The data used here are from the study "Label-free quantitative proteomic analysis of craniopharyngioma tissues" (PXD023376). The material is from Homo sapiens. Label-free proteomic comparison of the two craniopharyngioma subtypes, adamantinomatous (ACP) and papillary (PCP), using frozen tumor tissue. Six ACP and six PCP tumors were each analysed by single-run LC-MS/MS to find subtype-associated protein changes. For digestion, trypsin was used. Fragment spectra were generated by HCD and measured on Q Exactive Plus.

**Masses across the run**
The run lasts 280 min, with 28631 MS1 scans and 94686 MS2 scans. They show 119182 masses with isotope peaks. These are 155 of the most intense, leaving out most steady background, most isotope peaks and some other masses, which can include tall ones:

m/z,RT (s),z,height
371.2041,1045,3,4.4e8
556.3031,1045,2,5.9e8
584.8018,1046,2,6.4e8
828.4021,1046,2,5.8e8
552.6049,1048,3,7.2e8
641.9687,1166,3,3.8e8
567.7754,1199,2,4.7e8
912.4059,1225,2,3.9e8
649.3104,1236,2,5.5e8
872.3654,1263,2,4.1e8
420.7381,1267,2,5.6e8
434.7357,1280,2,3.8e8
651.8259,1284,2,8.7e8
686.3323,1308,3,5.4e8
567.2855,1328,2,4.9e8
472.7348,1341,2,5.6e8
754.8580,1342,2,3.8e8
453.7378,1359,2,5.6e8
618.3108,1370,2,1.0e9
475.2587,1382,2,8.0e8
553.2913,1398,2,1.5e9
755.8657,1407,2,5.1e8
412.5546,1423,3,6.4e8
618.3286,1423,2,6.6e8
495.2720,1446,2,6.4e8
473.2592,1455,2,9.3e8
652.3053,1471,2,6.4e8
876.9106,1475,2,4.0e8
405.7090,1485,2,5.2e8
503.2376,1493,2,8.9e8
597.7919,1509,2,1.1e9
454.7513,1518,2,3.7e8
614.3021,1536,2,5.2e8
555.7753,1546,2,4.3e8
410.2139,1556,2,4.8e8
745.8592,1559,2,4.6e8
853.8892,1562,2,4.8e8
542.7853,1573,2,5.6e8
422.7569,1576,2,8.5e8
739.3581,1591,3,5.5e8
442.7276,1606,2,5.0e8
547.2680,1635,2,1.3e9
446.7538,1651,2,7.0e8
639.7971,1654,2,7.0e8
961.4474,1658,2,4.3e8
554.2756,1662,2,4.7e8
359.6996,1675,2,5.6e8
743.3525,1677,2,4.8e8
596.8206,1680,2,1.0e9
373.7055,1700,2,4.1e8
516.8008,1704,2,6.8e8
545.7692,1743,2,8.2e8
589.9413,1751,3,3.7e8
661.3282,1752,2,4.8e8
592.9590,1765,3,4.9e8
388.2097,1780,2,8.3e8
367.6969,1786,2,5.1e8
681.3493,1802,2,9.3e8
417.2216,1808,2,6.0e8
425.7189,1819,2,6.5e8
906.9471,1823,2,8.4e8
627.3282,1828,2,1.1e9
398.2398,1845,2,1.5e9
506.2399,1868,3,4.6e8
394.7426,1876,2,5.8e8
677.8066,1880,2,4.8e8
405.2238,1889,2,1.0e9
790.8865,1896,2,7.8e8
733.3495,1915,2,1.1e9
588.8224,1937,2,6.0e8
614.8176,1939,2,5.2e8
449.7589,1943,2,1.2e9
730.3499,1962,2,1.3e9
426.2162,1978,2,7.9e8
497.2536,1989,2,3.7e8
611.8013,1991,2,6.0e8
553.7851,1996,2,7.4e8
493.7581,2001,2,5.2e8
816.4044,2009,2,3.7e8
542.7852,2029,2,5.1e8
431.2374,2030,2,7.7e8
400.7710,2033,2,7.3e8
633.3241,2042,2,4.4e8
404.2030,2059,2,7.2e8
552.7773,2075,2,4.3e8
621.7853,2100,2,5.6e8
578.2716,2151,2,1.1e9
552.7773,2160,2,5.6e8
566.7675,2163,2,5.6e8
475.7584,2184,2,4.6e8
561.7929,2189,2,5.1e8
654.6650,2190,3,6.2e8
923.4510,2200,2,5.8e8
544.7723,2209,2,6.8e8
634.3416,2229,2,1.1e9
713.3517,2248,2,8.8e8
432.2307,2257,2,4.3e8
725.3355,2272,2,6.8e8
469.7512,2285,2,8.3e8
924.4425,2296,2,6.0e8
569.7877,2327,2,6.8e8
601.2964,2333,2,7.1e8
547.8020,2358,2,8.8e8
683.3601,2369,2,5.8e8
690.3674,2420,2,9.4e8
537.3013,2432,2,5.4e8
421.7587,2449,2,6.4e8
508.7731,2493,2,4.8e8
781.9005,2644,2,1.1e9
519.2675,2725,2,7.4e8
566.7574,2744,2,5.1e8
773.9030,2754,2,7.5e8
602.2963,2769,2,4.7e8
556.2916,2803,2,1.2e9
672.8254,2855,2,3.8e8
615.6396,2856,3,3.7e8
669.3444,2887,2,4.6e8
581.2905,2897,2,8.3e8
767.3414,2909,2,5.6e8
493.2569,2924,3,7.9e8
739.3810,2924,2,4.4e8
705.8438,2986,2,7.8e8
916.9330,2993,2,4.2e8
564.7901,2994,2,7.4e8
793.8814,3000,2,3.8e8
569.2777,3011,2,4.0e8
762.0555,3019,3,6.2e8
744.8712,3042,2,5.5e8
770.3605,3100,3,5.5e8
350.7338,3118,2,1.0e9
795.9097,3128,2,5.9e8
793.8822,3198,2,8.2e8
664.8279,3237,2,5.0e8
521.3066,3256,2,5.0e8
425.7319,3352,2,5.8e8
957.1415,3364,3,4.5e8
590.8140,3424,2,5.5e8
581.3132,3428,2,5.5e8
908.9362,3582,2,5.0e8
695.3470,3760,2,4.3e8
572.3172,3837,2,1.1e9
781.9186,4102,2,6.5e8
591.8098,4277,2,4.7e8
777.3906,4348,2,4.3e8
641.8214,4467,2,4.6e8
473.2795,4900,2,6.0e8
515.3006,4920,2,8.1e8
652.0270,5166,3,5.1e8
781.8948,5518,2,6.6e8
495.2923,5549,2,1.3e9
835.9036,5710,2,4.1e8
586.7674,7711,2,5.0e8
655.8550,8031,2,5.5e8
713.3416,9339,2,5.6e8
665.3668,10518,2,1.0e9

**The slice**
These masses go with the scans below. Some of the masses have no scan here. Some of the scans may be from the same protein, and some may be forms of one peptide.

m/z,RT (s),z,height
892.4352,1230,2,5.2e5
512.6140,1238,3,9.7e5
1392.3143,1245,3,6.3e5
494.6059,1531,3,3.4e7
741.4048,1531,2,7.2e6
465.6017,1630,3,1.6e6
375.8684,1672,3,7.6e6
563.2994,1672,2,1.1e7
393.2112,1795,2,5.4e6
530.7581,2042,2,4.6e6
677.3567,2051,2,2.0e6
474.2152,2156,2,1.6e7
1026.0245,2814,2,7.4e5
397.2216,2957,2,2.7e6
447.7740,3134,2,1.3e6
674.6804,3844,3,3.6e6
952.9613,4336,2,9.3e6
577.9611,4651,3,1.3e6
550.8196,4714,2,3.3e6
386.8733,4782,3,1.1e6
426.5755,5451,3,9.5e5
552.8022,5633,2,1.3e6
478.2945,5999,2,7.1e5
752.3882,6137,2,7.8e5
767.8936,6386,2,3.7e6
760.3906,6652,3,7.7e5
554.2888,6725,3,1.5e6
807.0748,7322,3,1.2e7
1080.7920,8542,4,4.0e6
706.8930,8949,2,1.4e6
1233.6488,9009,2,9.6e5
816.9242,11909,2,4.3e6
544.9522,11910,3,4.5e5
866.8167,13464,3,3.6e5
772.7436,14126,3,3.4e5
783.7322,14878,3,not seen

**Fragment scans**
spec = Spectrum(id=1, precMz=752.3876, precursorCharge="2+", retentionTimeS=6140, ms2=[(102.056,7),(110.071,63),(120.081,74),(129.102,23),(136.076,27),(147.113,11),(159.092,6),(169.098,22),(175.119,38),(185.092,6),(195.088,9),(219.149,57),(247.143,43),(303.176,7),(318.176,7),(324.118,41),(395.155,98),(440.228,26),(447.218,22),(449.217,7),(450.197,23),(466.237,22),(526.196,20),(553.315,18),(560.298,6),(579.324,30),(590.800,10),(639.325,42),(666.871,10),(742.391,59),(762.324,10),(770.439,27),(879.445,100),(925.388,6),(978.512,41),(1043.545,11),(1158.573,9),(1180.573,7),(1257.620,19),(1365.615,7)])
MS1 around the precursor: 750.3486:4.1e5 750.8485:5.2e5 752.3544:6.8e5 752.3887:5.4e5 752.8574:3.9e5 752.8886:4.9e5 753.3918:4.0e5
Annotation: 147.113: y(1) +K; 318.176: y(3) +NG; 447.218: y(4) +E; 560.298: y(5) +I; 770.439: y(7) +PL; 1043.545: y(10) +GDT; 1158.573: y(11) +D; 1257.620: y(12) +V; 247.143: b(2) +FV; 129.102: y(1)-H2O; 219.149: a(2); 102.056: Imm-E; 120.081: Imm-F
Potential peptides:
1) FVVDGDTPLIENGK (99%)
Protein: Unconventional myosin-Id (MYO1D, O94832)

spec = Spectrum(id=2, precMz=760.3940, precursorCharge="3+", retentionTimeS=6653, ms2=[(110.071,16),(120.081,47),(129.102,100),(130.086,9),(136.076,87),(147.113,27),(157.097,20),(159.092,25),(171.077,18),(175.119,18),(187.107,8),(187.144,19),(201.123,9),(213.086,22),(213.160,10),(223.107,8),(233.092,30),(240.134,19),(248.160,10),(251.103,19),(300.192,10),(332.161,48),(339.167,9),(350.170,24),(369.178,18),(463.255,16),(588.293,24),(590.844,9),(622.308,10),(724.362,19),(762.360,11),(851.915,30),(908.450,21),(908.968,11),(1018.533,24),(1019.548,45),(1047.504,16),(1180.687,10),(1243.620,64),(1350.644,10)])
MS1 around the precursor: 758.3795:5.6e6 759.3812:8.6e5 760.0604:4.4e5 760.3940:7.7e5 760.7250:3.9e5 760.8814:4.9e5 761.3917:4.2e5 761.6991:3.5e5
Annotation: 147.113: y(1) +K; 248.160: y(2) +T; 588.293: y(5) +PNE; 762.360: y(7) +SS; 1047.504: y(10) +GDL; 1243.620: y(12) +PV; 622.308: y(12)++; 851.915: y(16)++; 908.450: y(17)++ +I; 251.103: b(2) +YS; 350.170: b(3) +V; 463.255: b(4) +L; 129.102: y(1)-H2O; 130.086: y(1)-NH3; 233.092: b(2)-H2O; 332.161: b(3)-H2O; 1018.533: b(9)-NH3; 223.107: a(2); 157.097: int VG; 187.107: int SV; 201.123: int LS; 213.160: int VL; 300.192: int SVL; 369.178: int PVGD; 136.076: Imm-Y
Potential peptides:
1) YSVLIMAEKPVGDLSSPNETK at M+1 (99%)
Protein: Prostaglandin F2 receptor negative regulator (PTGFRN, Q9P2B2)

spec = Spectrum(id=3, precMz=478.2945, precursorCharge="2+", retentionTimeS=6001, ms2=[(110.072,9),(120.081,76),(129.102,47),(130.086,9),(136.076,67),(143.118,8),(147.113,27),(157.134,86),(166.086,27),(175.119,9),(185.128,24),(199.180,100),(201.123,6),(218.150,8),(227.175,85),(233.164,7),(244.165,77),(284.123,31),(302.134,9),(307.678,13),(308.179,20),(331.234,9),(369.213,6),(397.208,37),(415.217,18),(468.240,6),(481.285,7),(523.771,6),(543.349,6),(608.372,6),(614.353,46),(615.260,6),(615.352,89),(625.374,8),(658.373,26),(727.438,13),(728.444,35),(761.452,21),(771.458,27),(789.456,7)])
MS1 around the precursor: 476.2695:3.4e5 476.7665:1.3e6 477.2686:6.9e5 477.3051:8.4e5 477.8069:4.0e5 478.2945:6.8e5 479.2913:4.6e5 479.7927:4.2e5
Annotation: 147.113: y(1) +K; 244.165: y(2) +P; 543.349: y(5) +SVI; 658.373: y(6) +D; 771.458: y(7) +I; 185.128: b(2) +AL; 129.102: y(1)-H2O; 130.086: y(1)-NH3; 157.134: a(2); 284.123: int DSV-H2O; 302.134: int DSV; 415.217: int IDSV
Potential peptides:
1) ALIDSVIPK (99%)
Protein: Caspase recruitment domain-containing protein 16 (CARD16, Q5EG05) (or a close relative)

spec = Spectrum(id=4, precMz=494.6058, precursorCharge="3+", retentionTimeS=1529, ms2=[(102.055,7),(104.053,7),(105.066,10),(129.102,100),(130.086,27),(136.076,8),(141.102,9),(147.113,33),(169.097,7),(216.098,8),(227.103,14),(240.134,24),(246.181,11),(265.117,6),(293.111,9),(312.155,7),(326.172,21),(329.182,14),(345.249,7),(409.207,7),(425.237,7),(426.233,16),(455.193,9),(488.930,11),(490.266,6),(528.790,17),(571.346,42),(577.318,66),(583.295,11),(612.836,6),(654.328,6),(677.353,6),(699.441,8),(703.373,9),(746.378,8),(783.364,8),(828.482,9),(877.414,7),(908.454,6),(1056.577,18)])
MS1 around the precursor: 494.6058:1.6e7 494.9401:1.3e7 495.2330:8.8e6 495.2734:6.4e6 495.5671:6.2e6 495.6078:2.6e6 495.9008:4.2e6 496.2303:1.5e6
Annotation: 147.113: y(1) +K; 246.181: y(2) +V; 345.249: y(3) +V; 571.346: y(5) +PE; 699.441: y(6) +K; 828.482: y(7) +E; 1056.577: y(9) +PM; 528.790: y(9)++; 577.318: y(10)++ +P; 612.836: y(11)++ +A; 677.353: y(12)++ +E; 329.182: b(3) +KEA; 426.233: b(4) +P; 654.328: b(6) +PM; 783.364: b(7) +E; 129.102: y(1)-H2O; 130.086: y(1)-NH3; 240.134: b(2)-H2O; 312.155: b(3)-NH3; 409.207: b(4)-NH3; 488.930: precursor-NH3+++; 141.102: int AP-CO; 169.097: int AP; 227.103: int PE; 326.172: int PEV; 425.237: int PEVV; 455.193: int PPME; 583.295: int PPMEK; 102.055: Imm-E; 104.053: Imm-M
Potential peptides:
1) KEAPPMEKPEVVK (99%)
Protein: Small ribosomal subunit protein uS19 (RPS15, P62841)

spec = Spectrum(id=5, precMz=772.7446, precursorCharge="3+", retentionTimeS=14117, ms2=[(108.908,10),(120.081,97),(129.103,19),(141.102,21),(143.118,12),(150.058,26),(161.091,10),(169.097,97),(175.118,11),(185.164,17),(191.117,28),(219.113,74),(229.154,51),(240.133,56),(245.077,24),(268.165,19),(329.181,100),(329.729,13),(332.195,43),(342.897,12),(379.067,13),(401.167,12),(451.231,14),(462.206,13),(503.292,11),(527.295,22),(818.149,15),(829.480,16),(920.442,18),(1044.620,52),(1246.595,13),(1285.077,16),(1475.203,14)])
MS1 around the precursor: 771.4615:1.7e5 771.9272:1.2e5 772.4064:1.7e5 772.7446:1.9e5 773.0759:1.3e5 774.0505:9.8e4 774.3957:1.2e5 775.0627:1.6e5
Annotation: 175.118: y(1) +R; 829.480: y(6); 169.097: b(2) +AP; 240.133: b(3) +A; 527.295: y(4)-H2O; 141.102: a(2)
Potential peptides:
1) APAPASAPPGPSEELLRQLEQR at M+2 (40%)
Protein: EMILIN-1 (EMILIN1, Q9Y6C2), if the peptide is right

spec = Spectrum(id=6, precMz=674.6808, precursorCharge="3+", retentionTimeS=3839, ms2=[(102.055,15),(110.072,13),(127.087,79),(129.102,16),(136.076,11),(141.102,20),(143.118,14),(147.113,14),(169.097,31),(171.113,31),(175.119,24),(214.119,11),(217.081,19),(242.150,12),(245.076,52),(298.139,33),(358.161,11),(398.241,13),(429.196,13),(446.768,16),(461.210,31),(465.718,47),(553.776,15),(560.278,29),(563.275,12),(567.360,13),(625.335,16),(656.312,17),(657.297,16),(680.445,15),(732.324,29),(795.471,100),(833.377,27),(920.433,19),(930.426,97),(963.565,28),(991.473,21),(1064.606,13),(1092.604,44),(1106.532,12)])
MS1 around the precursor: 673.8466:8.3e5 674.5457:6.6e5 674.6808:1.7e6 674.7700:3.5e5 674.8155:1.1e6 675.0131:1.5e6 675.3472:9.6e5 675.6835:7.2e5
Annotation: 175.119: y(1) +R; 461.210: y(5); 560.278: y(6) +V; 732.324: y(8) +GD; 833.377: y(9) +T; 930.426: y(10) +P; 465.718: y(10)++; 567.360: b(5); 680.445: b(6) +L; 795.471: b(7) +D; 398.241: b(7)++; 446.768: b(8)++ +P; 963.565: b(9) +A; 1092.604: b(10) +E; 657.297: y(7)-H2O; 1064.606: a(10); 141.102: int PA-CO; 169.097: int PA; 214.119: int VGG; 298.139: int PAE; 102.055: Imm-E
Potential peptides:
1) TRPVILDPAEPTGDVGGGDR (99%)
Protein: 2'-5'-oligoadenylate synthase 2 (OAS2, P29728)

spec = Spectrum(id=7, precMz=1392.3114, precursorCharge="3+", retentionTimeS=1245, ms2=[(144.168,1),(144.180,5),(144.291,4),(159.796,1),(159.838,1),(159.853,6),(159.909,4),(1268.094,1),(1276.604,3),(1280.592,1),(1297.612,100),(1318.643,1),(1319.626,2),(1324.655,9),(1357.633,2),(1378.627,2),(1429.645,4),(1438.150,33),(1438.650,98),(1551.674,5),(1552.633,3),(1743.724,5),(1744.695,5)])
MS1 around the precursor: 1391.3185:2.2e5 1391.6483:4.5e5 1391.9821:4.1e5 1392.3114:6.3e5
Annotation: no assignments
Potential peptides: unidentified

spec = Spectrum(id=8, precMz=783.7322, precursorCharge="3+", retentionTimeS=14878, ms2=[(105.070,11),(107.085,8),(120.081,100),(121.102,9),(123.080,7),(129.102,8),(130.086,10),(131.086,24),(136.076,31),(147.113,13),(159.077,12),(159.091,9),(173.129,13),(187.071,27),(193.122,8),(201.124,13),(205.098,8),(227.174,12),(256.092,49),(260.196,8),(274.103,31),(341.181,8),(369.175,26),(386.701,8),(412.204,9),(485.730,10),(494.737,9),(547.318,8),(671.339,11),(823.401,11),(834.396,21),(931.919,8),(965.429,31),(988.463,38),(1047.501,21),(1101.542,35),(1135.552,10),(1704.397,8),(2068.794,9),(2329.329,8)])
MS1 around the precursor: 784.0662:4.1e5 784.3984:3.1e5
Annotation: 147.113: y(1) +K; 260.196: y(2) +L; 547.318: y(4) +WT; 834.396: y(7) +DGD; 965.429: y(8) +M; 1135.552: y(10) +AV; 671.339: b(6); 386.701: b(7)++ +T; 988.463: b(9) +SE; 494.737: b(9)++; 1101.542: b(10) +L; 129.102: y(1)-H2O; 130.086: y(1)-NH3; 1047.501: y(9)-NH3; 485.730: b(9)-H2O++; 159.091: Imm-W
Potential peptides:
1) RSDNVVTSELLAVMDGDWTLK (99%)
Protein: Prostaglandin F2 receptor negative regulator (PTGFRN, Q9P2B2)

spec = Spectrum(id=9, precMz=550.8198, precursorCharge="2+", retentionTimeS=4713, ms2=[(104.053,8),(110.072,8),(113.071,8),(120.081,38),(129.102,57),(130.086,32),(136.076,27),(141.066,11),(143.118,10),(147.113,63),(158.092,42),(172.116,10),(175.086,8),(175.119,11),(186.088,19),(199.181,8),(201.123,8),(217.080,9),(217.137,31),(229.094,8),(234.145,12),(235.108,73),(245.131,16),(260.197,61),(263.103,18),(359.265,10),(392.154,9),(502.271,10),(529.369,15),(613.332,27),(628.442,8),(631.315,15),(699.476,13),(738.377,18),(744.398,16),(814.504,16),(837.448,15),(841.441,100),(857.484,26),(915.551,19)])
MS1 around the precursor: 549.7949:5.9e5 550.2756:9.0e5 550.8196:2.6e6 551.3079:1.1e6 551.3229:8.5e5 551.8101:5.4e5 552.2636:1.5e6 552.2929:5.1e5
Annotation: 147.113: y(1) +K; 260.197: y(2) +L; 359.265: y(3) +V; 529.369: y(5) +GI; 628.442: y(6) +V; 699.476: y(7) +A; 814.504: y(8) +D; 915.551: y(9) +T; 186.088: b(2) +NA; 841.441: b(9); 129.102: y(1)-H2O; 130.086: y(1)-NH3; 158.092: a(2); 217.080: int TD
Potential peptides:
1) NATDAVGIVLK (99%)
Protein: Small ribosomal subunit protein mS29 (DAP3, P51398)

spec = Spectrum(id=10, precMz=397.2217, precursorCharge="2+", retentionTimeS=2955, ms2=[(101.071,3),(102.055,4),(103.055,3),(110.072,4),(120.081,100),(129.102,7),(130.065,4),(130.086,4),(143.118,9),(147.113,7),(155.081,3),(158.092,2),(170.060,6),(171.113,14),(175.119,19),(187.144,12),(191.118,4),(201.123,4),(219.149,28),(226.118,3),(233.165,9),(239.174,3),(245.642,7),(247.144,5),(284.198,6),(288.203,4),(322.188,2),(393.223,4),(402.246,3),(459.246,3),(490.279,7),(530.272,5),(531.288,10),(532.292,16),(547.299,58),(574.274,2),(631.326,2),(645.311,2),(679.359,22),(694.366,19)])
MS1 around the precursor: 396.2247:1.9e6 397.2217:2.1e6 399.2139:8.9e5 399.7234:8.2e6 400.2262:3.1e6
Annotation: 175.119: y(1) +R; 322.188: y(2) +F; 393.223: y(3) +A; 490.279: y(4) +P; 245.642: y(4)++; 547.299: y(5) +G; 694.366: y(6) +F; 247.144: b(2) +VF; 158.092: y(1)-NH3; 530.272: y(5)-NH3; 219.149: a(2); 155.081: int GP; 226.118: int GPA; 120.081: Imm-F
Potential peptides:
1) VFGPAFR (99%)
Protein: Toll-like receptor 3 (TLR3, O15455)

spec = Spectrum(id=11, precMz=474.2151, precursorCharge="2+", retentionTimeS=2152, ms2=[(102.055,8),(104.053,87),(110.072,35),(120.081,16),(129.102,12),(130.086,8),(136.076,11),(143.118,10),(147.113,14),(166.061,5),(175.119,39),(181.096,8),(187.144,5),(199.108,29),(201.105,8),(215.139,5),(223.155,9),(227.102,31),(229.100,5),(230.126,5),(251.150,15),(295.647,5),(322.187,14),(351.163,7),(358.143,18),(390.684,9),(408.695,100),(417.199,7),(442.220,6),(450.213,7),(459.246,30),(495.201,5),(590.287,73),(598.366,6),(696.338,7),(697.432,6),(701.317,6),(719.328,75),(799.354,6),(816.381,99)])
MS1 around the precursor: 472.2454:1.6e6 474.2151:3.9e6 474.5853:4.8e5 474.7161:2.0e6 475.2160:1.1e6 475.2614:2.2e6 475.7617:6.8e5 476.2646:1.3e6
Annotation: 175.119: y(1) +R; 322.187: y(2) +F; 459.246: y(3) +H; 590.287: y(4) +M; 295.647: y(4)++; 719.328: y(5) +E; 816.381: y(6) +P; 408.695: y(6)++; 229.100: b(2) +MP; 358.143: b(3) +E; 442.220: y(3)-NH3; 701.317: y(5)-H2O; 351.163: y(5)-H2O++; 799.354: y(6)-NH3; 201.105: a(2); 199.108: int PE-CO; 227.102: int PE; 495.201: int PEMH; 102.055: Imm-E; 104.053: Imm-M; 110.072: Imm-H; 120.081: Imm-F
Potential peptides:
1) MPEMHFR (99%)
Protein: Neuroblast differentiation-associated protein AHNAK (AHNAK, Q09666)

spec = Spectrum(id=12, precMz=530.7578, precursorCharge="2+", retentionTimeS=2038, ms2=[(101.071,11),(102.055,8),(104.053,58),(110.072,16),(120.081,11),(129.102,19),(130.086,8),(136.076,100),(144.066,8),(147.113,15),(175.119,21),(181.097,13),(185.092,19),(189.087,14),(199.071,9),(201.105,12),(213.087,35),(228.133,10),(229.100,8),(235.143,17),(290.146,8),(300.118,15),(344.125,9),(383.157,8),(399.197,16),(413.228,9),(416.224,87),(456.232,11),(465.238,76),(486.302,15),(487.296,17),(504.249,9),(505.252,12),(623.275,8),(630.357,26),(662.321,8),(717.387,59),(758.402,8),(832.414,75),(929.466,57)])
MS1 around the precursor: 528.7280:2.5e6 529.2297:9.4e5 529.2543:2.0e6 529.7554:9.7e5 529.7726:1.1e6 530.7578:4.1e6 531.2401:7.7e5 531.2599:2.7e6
Annotation: 175.119: y(1) +R; 416.224: y(4) +PGS; 630.357: y(6) +TL; 717.387: y(7) +S; 832.414: y(8) +D; 929.466: y(9) +P; 465.238: y(9)++; 229.100: b(2) +MP; 344.125: b(3) +D; 399.197: y(4)-NH3; 456.232: y(9)-H2O++; 201.105: a(2); 185.092: int PD-CO; 189.087: int ST; 213.087: int PD; 300.118: int PDS; 104.053: Imm-M
Potential peptides:
1) MPDSTLPGSR (99%)
Protein: Prostaglandin F2 receptor negative regulator (PTGFRN, Q9P2B2)

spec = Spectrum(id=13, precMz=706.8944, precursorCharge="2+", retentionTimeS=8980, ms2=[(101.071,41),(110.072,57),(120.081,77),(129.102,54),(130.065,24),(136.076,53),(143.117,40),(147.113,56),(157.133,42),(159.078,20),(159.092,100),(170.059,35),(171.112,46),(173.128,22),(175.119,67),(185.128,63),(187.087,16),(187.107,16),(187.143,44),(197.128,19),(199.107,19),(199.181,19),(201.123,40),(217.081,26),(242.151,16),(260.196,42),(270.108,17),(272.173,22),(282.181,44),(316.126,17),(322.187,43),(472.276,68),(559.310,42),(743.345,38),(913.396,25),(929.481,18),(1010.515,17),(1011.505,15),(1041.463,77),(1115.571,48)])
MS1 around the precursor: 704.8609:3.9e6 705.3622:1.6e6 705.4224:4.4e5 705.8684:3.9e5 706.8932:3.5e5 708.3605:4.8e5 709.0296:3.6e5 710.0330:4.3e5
Annotation: 147.113: y(1) +K; 260.196: y(2) +I; 472.276: y(4) +PD; 559.310: y(5) +S; 1115.571: y(9); 185.128: b(2) +LA; 129.102: y(1)-H2O; 157.133: a(2); 101.071: Imm-Q; 159.092: Imm-W
Potential peptides:
1) LAIWEQLSPDIK (99%)
Protein: Dehydrogenase/reductase SDR family member 9 (DHRS9, Q9BPW9)

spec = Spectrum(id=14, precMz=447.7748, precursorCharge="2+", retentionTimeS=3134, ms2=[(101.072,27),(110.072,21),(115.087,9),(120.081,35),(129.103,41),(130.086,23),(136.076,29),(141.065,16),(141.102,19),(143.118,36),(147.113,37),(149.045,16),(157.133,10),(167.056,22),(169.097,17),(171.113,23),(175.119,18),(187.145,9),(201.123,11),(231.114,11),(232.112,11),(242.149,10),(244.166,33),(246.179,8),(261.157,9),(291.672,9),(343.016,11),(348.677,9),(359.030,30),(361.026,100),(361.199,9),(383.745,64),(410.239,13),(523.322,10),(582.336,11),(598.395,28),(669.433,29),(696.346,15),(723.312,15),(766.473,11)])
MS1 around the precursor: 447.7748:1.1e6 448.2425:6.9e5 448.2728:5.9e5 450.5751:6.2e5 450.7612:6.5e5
Annotation: 147.113: y(1) +K; 244.166: y(2) +P; 598.395: y(5) +LQL; 669.433: y(6) +A; 383.745: y(7)++ +P; 410.239: b(5); 129.103: y(1)-H2O; 130.086: y(1)-NH3; 101.072: a(2); 523.322: int PALQL
Potential peptides:
1) GAPALQLPK (99%)
Protein: Forkhead box protein K1 (FOXK1, P85037)

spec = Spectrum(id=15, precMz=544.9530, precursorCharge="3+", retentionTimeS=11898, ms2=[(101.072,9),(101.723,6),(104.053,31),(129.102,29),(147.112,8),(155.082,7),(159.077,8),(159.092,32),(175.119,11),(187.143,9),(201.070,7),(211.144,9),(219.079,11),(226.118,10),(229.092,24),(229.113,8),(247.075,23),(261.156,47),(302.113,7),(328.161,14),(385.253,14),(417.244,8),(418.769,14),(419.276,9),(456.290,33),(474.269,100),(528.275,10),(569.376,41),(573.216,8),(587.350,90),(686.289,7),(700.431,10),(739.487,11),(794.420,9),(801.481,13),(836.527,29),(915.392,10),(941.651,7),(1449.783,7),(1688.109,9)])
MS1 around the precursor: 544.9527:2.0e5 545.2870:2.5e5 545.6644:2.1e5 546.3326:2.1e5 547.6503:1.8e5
Annotation: 147.112: y(1) +K; 261.156: y(2) +N; 417.244: y(4) +GV; 474.269: y(5) +G; 587.350: y(6) +L; 700.431: y(7) +I; 801.481: y(8) +T; 247.075: b(2) +MD; 129.102: y(1)-H2O; 573.216: b(5)-H2O; 686.289: b(6)-H2O; 915.392: b(8)-H2O; 219.079: a(2); 159.077: int GT; 302.113: int DW; 328.161: int GGVN; 101.072: Imm-Q; 104.053: Imm-M; 159.092: Imm-W
Potential peptides:
1) MDWGTLQTILGGVNK (99%)
Protein: Gap junction beta-2 protein (GJB2, P29033)

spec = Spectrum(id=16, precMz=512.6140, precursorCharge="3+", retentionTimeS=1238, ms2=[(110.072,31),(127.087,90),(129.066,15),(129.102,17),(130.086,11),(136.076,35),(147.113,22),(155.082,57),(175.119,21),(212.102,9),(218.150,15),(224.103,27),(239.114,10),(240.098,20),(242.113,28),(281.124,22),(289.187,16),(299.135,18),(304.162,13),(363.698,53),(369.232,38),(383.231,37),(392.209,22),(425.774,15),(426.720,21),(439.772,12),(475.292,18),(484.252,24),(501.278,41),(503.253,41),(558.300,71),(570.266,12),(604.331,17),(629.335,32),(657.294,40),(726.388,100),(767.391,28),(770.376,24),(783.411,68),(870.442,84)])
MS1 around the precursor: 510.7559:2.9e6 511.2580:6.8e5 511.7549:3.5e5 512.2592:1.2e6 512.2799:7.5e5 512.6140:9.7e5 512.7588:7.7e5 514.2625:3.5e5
Annotation: 175.119: y(1) +R; 304.162: y(2) +E; 570.266: y(4) +HE; 657.294: y(5) +S; 770.376: y(6) +L; 383.231: b(6)++; 439.772: b(7)++ +L; 110.072: Imm-H
Potential peptides:
1) RKPVFHLSHEER at M+1 (85%)
Protein: Solute carrier family 53 member 1 (XPR1, Q9UBH6)

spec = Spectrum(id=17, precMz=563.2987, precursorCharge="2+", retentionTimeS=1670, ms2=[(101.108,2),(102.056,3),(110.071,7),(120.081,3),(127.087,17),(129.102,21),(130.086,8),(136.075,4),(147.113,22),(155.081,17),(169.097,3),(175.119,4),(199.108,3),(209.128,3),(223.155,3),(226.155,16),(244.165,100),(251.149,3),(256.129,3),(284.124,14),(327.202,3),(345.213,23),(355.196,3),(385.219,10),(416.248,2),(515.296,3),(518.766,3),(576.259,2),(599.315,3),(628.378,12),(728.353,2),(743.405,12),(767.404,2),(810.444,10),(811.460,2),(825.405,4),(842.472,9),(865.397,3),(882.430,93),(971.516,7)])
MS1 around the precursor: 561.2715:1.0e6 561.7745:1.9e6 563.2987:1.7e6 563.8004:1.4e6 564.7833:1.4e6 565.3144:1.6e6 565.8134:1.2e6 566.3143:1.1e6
Annotation: 147.113: y(1) +K; 244.165: y(2) +P; 515.296: y(4) +RD; 628.378: y(5) +I; 743.405: y(6) +D; 842.472: y(7) +V; 971.516: y(8) +E; 155.081: b(2) +GP; 284.124: b(3) +E; 767.404: b(7); 882.430: b(8) +D; 129.102: y(1)-H2O; 130.086: y(1)-NH3; 226.155: y(2)-H2O; 865.397: b(8)-NH3; 127.087: a(2); 256.129: a(3); 385.219: int DIR; 101.108: Imm-K; 102.056: Imm-E
Potential peptides:
1) GPEVDIRDPK (99%)
Protein: Neuroblast differentiation-associated protein AHNAK (AHNAK, Q09666)

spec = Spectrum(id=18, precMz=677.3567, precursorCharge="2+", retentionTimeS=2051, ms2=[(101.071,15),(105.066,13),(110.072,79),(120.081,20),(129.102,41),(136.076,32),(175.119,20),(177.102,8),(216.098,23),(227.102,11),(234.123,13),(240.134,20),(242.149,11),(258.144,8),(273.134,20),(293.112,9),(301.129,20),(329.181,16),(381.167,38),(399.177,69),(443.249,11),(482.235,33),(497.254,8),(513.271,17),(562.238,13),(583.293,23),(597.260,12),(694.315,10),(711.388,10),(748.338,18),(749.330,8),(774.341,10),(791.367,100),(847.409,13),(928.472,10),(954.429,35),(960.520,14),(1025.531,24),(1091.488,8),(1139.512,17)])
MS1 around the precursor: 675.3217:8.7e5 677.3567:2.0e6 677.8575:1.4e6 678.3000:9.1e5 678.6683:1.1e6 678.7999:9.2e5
Compared with scan 4, the neutral mass is about 128.10 Da lighter. The peaks in common include scan 4's b(3). Moved by the same mass, divided by the ion's charge: scan 4's y(5) to 443.249 (y(4) here), y(9) to 928.472 (y(8) here), y(10)++ to 513.271 (y(9)++ here).
Annotation: 443.249: y(4); 928.472: y(8); 1025.531: y(9) +P; 513.271: y(9)++; 258.144: b(2) +KE; 329.181: b(3) +A; 240.134: b(2)-H2O
Potential peptides:
1) KEAPPMEKPEVV (80%)
Protein: Small ribosomal subunit protein uS19 (RPS15, P62841), if the peptide is right

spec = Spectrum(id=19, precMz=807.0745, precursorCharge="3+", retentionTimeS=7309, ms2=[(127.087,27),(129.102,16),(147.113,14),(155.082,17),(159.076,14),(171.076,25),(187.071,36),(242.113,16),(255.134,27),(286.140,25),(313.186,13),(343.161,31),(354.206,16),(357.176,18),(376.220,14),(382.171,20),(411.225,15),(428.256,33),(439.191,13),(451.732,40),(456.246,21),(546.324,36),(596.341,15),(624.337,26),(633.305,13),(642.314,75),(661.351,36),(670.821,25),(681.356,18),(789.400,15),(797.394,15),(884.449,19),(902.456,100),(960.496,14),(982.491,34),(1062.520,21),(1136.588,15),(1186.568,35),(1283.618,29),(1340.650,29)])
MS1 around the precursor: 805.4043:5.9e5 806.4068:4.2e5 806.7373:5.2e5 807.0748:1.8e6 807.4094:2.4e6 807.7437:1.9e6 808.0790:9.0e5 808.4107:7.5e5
Annotation: no assignments
Potential peptides: none found

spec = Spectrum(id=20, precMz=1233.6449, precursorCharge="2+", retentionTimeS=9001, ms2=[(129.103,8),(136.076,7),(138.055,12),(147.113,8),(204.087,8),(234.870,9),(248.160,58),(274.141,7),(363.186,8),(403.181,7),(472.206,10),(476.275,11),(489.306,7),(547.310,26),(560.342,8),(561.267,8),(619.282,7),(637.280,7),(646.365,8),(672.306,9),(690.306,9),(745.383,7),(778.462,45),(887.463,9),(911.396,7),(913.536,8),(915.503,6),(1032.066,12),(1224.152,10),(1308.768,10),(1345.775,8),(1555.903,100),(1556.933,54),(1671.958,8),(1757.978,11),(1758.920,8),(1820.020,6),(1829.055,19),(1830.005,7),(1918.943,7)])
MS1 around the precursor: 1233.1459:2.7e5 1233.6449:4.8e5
Annotation: 147.113: y(1) +K; 248.160: y(2) +T; 363.186: y(3) +D; 476.275: y(4) +L; 547.310: y(5) +A; 646.365: y(6) +V; 913.536: y(9) +PVA; 1345.775: y(12) +LYR; 1555.903: y(14) +PI; 778.462: y(14)++; 1757.978: y(16) +SD; 1032.066: y(19)++ +SFA; 274.141: b(3) +TAT; 403.181: b(4) +E; 637.280: b(6) +SF; 129.103: y(1)-H2O; 472.206: b(5)-H2O; 619.282: b(6)-H2O; 690.306: b(7)-H2O; 1224.152: precursor-H2O++; 136.076: Imm-Y
Potential peptides:
1) TATESFASDPILYRPVAVALDTK at M+1 (90%)
Protein: Pyruvate kinase PKM (PKM, P14618)

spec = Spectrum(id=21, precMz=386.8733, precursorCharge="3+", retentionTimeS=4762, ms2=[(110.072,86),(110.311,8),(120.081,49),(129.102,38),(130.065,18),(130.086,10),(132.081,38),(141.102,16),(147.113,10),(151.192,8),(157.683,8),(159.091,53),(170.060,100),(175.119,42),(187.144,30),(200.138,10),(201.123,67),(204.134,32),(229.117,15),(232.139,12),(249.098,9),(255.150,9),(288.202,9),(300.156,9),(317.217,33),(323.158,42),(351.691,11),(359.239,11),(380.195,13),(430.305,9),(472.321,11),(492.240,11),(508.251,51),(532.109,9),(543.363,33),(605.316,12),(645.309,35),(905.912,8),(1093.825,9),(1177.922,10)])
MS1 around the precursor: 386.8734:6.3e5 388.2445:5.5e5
Annotation: 175.119: y(1) +R; 288.202: y(2) +L; 351.691: y(6)++; 229.117: b(2) +DL; 645.309: b(6); 201.123: a(2)
Potential peptides:
1) DLDITSPELR (95%)
Protein: E3 ubiquitin-protein ligase TRIM21 (TRIM21, P19474)

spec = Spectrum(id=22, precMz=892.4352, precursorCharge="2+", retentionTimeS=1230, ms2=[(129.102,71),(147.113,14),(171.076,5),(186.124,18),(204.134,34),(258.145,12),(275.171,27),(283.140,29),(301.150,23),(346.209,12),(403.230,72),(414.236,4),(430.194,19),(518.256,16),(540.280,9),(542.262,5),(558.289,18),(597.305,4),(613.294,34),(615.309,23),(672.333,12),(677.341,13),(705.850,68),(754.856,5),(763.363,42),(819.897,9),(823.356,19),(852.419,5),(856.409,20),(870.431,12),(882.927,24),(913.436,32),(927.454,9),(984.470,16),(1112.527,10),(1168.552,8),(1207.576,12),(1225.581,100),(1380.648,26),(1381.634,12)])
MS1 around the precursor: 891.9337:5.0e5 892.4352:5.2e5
Annotation: 147.113: y(1) +K; 204.134: y(2) +G; 275.171: y(3) +A; 403.230: y(4) +Q; 615.309: y(6) +DP; 1168.552: b(11); 129.102: y(1)-H2O; 186.124: y(2)-H2O; 258.145: y(3)-NH3; 597.305: y(6)-H2O; 882.927: precursor-H2O++
Potential peptides:
1) SAIDAEFSLFSDPQAGK at M+1 (45%)
2) SAIDAEFSLFSPDQAGK at M+1 (10%)
Protein: Protein unc-80 homolog (UNC80, Q8N2C7), if the peptide is right

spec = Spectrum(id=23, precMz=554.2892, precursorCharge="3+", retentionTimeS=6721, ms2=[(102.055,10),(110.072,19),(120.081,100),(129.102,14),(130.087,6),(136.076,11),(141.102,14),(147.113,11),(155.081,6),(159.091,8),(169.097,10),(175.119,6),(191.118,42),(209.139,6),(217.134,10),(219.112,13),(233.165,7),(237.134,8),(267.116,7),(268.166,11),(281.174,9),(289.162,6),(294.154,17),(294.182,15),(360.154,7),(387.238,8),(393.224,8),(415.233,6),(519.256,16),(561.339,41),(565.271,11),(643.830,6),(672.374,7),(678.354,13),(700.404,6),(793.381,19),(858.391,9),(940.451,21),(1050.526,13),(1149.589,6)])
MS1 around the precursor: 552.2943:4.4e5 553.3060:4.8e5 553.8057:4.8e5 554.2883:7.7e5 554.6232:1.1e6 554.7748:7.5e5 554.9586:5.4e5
Annotation: 147.113: y(1) +K; 294.182: y(2) +F; 561.339: y(5) +PGL; 281.174: y(5)++; 1050.526: y(9); 1149.589: y(10) +V; 643.830: y(11)++ +H; 219.112: b(2) +AF; 858.391: b(8); 129.102: y(1)-H2O; 130.087: y(1)-NH3; 672.374: y(6)-H2O; 191.118: a(2); 155.081: int PG; 209.139: int VH-CO; 237.134: int VH; 268.166: int PGL; 294.154: int GVH; 393.224: int GVHV; 415.233: int PGLF; 102.055: Imm-E; 110.072: Imm-H; 120.081: Imm-F
Potential peptides:
1) AFGVHVSC(+57.02)IEPGLFK (99%)
Protein: Dehydrogenase/reductase SDR family member 9 (DHRS9, Q9BPW9)

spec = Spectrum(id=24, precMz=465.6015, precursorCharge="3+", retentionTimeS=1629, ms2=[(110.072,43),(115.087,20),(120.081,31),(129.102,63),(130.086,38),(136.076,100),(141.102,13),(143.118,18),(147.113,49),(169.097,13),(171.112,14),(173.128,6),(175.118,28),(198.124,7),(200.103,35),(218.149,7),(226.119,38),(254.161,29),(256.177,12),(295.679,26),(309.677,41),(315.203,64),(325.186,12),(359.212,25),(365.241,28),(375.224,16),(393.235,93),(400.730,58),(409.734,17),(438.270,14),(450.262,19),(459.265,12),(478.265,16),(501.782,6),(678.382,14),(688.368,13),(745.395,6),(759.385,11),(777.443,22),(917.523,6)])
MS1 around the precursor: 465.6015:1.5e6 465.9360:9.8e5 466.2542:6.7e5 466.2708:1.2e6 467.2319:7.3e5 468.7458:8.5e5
Annotation: 147.113: y(1) +K; 218.149: y(2) +A; 315.203: y(3) +P; 478.265: y(4) +Y; 678.382: y(6) +TV; 777.443: y(7) +V; 501.782: y(9)++ +PQ; 256.177: b(2) +RV; 393.235: b(3) +H; 309.677: b(5)++ +PQ; 359.212: b(6)++ +V; 409.734: b(7)++ +T; 917.523: b(8) +V; 459.265: b(8)++; 129.102: y(1)-H2O; 130.086: y(1)-NH3; 375.224: b(3)-H2O; 400.730: b(7)-H2O++; 450.262: b(8)-H2O++; 365.241: a(3); 141.102: int PA-CO; 169.097: int PA; 198.124: int PQ-CO; 226.119: int PQ; 325.186: int PQV; 688.368: int PQVTVY; 110.072: Imm-H; 136.076: Imm-Y
Potential peptides:
1) RVHPQVTVYPAK (99%)
Protein: HLA class II histocompatibility antigen, DR beta 3 chain (HLA-DRB3, P79483)

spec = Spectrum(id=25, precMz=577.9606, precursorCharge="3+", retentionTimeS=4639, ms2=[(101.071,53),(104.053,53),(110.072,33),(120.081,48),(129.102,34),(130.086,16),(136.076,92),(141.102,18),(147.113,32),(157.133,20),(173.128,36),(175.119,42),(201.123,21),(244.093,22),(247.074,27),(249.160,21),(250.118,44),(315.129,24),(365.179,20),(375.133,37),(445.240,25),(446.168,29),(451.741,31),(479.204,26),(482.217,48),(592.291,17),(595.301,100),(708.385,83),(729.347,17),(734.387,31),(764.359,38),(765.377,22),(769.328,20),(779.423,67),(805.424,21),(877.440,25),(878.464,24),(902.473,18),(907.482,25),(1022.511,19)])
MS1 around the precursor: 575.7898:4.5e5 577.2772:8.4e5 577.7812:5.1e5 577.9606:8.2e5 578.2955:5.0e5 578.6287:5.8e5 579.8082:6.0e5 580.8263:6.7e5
Annotation: 147.113: y(1) +K; 734.387: y(8); 805.424: y(9) +A; 902.473: y(10) +P; 451.741: y(10)++; 479.204: b(4); 592.291: b(5) +I; 729.347: b(6) +H; 365.179: b(6)++; 129.102: y(1)-H2O; 130.086: y(1)-NH3; 104.053: Imm-M; 110.072: Imm-H
Potential peptides:
1) C(+39.99)VVHIHTPAGAAVSAMK (35%)
Protein: Alpha-adducin (ADD1, P35611), if the peptide is right

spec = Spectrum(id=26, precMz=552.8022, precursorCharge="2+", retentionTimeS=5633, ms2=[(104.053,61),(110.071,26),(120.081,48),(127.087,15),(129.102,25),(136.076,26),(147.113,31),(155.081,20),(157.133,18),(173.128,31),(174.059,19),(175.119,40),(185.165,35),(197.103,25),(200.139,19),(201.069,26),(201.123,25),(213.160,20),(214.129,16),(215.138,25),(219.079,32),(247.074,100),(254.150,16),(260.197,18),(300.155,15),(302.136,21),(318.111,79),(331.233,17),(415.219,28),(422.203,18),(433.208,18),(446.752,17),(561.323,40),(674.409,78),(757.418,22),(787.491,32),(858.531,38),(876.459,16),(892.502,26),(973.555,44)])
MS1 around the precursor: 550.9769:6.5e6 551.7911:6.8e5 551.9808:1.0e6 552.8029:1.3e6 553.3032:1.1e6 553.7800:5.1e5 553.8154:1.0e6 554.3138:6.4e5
Annotation: 147.113: y(1) +K; 260.197: y(2) +I; 331.233: y(3) +A; 561.323: y(5) +TE; 674.409: y(6) +L; 787.491: y(7) +I; 858.531: y(8) +A; 973.555: y(9) +D; 247.074: b(2) +MD; 318.111: b(3) +A; 129.102: y(1)-H2O; 219.079: a(2); 215.138: int LT; 300.155: int DAI; 302.136: int TEA; 415.219: int LTEA; 104.053: Imm-M
Potential peptides:
1) MDAILTEAIK (99%)
Protein: Heterochromatin protein 1-binding protein 3 (HP1BP3, Q5SSJ5)

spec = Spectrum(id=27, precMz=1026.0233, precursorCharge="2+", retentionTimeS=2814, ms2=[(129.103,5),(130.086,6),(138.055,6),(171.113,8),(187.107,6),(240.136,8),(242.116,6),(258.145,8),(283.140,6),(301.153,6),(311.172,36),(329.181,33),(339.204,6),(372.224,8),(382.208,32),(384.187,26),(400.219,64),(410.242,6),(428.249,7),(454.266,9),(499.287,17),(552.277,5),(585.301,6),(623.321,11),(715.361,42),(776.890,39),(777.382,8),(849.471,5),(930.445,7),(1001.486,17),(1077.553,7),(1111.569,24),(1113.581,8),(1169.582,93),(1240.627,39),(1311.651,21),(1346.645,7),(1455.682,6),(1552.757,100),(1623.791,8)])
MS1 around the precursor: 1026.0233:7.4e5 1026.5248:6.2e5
Annotation: 715.361: y(7); 930.445: y(10) +GSA; 1001.486: y(11) +A; 1169.582: y(13) +PA; 1240.627: y(14) +A; 1311.651: y(15) +A; 1552.757: y(18) +PGS; 776.890: y(18)++; 1623.791: y(19) +A; 171.113: b(2) +VA; 428.249: b(5) +VSA; 499.287: b(6) +A; 129.103: y(1)-H2O; 130.086: y(1)-NH3; 258.145: y(2)-H2O; 339.204: b(4)-H2O; 410.242: b(5)-H2O; 187.107: int VS; 240.136: int AAP; 311.172: int AAPA; 329.181: int AVSA; 384.187: int PGSAA
Potential peptides:
1) VAVSAAPGSAAPAAGSAPAAAEEK (90%)
Protein: Large ribosomal subunit protein P2 (RPLP2, P05387)

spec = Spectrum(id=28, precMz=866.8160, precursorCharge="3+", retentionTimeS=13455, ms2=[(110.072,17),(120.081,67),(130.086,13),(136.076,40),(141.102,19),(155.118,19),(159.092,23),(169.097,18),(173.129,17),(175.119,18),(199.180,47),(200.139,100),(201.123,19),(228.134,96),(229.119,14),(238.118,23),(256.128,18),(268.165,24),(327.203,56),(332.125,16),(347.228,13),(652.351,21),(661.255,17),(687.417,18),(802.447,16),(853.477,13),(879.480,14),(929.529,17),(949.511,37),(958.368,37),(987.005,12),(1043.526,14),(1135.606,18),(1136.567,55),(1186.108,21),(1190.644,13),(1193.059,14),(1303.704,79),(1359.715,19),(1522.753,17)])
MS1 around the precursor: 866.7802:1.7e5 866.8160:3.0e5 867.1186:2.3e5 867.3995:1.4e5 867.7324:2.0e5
Annotation: 347.228: y(3) +SLK; 802.447: y(7); 949.511: y(8) +F; 1135.606: y(10) +SV; 1303.704: y(12) +PA; 652.351: y(12)++; 853.477: b(8); 130.086: y(1)-NH3; 199.180: a(2); 238.118: int PAS-H2O; 256.128: int PAS; 120.081: Imm-F
Potential peptides:
1) IIDLGLNNLNTLPASVFNNQVSLK at M+1 (85%)
Protein: Toll-like receptor 3 (TLR3, O15455)

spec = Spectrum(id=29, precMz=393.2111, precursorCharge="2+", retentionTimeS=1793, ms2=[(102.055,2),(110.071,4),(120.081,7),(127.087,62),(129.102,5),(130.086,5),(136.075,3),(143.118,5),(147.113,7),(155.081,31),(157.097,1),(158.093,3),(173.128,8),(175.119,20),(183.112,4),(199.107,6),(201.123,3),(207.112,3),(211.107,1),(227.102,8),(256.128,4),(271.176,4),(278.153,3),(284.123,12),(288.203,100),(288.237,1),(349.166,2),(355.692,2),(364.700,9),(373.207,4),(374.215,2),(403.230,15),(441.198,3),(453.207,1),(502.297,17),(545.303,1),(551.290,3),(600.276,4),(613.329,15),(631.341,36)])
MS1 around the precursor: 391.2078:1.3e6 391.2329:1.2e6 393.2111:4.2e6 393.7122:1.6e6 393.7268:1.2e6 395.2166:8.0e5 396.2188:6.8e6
Relative to scan 17, the neutral mass is about 340.18 Da lighter. Recurring here: that scan's b(2) and b(3). Shifted by that mass: scan 17's y(4) to 175.119 (y(1) here), y(5) to 288.203 (y(2) here), y(6) to 403.230 (y(3) here), y(7) to 502.297 (y(4) here), y(8) to 631.341 (y(5) here).
Annotation: 175.119: y(1) +R; 288.203: y(2) +I; 403.230: y(3) +D; 502.297: y(4) +V; 631.341: y(5) +E; 364.700: y(6)++ +P; 155.081: b(2) +GP; 284.123: b(3) +E; 158.093: y(1)-NH3; 271.176: y(2)-NH3; 613.329: y(5)-H2O; 355.692: y(6)-H2O++; 127.087: a(2); 256.128: a(3); 199.107: int PE-CO; 227.102: int PE; 441.198: int PEVD; 102.055: Imm-E
Potential peptides:
1) GPEVDIR (99%)
Protein: Neuroblast differentiation-associated protein AHNAK (AHNAK, Q09666)

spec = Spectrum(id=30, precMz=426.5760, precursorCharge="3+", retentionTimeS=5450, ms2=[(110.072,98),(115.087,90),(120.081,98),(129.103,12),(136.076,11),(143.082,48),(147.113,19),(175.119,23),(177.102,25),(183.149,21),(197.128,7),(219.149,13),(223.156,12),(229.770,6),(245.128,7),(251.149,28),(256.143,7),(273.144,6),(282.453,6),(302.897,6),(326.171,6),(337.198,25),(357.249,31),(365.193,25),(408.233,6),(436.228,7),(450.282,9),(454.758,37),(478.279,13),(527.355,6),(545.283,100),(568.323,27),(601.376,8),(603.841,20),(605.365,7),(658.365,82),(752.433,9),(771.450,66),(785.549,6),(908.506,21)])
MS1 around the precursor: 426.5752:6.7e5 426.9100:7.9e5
Annotation: 175.119: y(1) +R; 545.283: y(4) +PWS; 273.144: y(4)++; 658.365: y(5) +L; 771.450: y(6) +L; 908.506: y(7) +H; 454.758: y(7)++; 568.323: y(10)++ +GGL; 603.841: y(11)++ +A; 143.082: b(2) +AA; 245.128: y(2)-NH3; 115.087: a(2); 223.156: int LH-CO; 251.149: int LH; 365.193: int GGLH; 110.072: Imm-H
Potential peptides:
1) AAGGLHLLPWSR (99%)
Protein: Uncharacterized protein KIAA2013 (KIAA2013, Q8IYS2)

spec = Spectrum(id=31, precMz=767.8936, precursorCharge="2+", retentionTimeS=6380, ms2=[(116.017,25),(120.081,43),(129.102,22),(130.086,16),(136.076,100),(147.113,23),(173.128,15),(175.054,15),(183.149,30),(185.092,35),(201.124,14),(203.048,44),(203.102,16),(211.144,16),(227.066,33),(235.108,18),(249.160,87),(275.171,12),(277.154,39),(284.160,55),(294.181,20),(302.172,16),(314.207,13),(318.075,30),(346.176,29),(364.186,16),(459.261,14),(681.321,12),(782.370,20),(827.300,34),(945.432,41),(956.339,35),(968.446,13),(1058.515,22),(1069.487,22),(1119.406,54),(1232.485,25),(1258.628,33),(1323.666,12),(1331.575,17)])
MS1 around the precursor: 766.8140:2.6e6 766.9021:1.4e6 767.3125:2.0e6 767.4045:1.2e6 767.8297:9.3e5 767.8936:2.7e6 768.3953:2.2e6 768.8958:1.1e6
Annotation: 147.113: y(1) +K; 275.171: y(3) +AG; 681.321: y(6) +NYE; 782.370: y(7) +T; 945.432: y(8) +Y; 1058.515: y(9) +I; 1258.628: y(11) +SL; 277.154: b(2) +YI; 364.186: b(3) +S; 129.102: y(1)-H2O; 130.086: y(1)-NH3; 346.176: b(3)-H2O; 459.261: b(4)-H2O; 249.160: a(2); 173.128: int IS-CO; 201.124: int IS; 314.207: int ISL; 136.076: Imm-Y
Potential peptides:
1) YISLIYTNYEAGK (99%)
Protein: Glutathione S-transferase P (GSTP1, P09211)

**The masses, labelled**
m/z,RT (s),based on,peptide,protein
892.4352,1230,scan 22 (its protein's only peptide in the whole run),SAIDAEFSLFSDPQAGK at M+1 (only a guess),"UNC80, if the peptide is right (rests on one peptide)"
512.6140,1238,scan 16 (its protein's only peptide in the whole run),RKPVFHLSHEER at M+1,XPR1 (rests on one peptide)
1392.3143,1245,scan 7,unassigned,-
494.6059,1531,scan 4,KEAPPMEKPEVVK,RPS15
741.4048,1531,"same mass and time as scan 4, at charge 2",KEAPPMEKPEVVK,RPS15
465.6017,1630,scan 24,RVHPQVTVYPAK,HLA-DRB3
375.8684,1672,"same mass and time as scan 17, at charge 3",GPEVDIRDPK,AHNAK
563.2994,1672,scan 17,GPEVDIRDPK,AHNAK
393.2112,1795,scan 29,GPEVDIR,AHNAK
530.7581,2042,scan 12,MPDSTLPGSR,PTGFRN
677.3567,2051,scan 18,KEAPPMEKPEVV (uncertain),"RPS15, if the peptide is right"
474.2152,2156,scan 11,MPEMHFR,AHNAK
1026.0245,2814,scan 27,VAVSAAPGSAAPAAGSAPAAAEEK,RPLP2
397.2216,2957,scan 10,VFGPAFR,TLR3
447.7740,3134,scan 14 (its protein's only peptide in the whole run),GAPALQLPK,FOXK1 (rests on one peptide)
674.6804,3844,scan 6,TRPVILDPAEPTGDVGGGDR,OAS2
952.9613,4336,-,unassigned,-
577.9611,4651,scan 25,C(+39.99)VVHIHTPAGAAVSAMK (only a guess),"ADD1, if the peptide is right"
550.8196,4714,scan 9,NATDAVGIVLK,DAP3
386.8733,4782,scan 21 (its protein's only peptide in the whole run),DLDITSPELR,TRIM21 (rests on one peptide)
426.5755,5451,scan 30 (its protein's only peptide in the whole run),AAGGLHLLPWSR,KIAA2013 (rests on one peptide)
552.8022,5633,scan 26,MDAILTEAIK,HP1BP3
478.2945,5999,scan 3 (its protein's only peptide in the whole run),ALIDSVIPK,CARD16 (or a close relative) (rests on one peptide)
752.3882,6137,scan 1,FVVDGDTPLIENGK,MYO1D
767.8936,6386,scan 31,YISLIYTNYEAGK,GSTP1
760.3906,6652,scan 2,YSVLIMAEKPVGDLSSPNETK at M+1,PTGFRN
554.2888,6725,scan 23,AFGVHVSC(+57.02)IEPGLFK,DHRS9
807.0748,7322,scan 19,unassigned,-
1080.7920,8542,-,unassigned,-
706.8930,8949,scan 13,LAIWEQLSPDIK,DHRS9
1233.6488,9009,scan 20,TATESFASDPILYRPVAVALDTK at M+1,PKM
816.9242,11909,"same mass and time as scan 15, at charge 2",MDWGTLQTILGGVNK,GJB2
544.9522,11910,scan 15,MDWGTLQTILGGVNK,GJB2
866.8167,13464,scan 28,IIDLGLNNLNTLPASVFNNQVSLK at M+1,TLR3
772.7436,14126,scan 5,APAPASAPPGPSEELLRQLEQR at M+2 (only a guess),"EMILIN1, if the peptide is right"
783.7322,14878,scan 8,RSDNVVTSELLAVMDGDWTLK,PTGFRN

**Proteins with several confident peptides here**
- Scans 2, 8 and 12: 3 peptides of Prostaglandin F2 receptor negative regulator (PTGFRN, Q9P2B2). These scans cover residues 320-329, 454-474 and 583-603 of its 879 residues.
- Scans 10 and 28: 2 peptides of Toll-like receptor 3 (TLR3, O15455). These scans cover residues 590-613 and 629-635 of its 904 residues.
- Scans 11, 17 and 29: 3 peptides of Neuroblast differentiation-associated protein AHNAK (AHNAK, Q09666). These scans cover residues 1057-1063, 2994-3000 and 4624-4633 of its 5890 residues.
- Scans 13 and 23: 2 peptides of Dehydrogenase/reductase SDR family member 9 (DHRS9, Q9BPW9). These scans cover residues 196-210 and 224-235 of its 319 residues.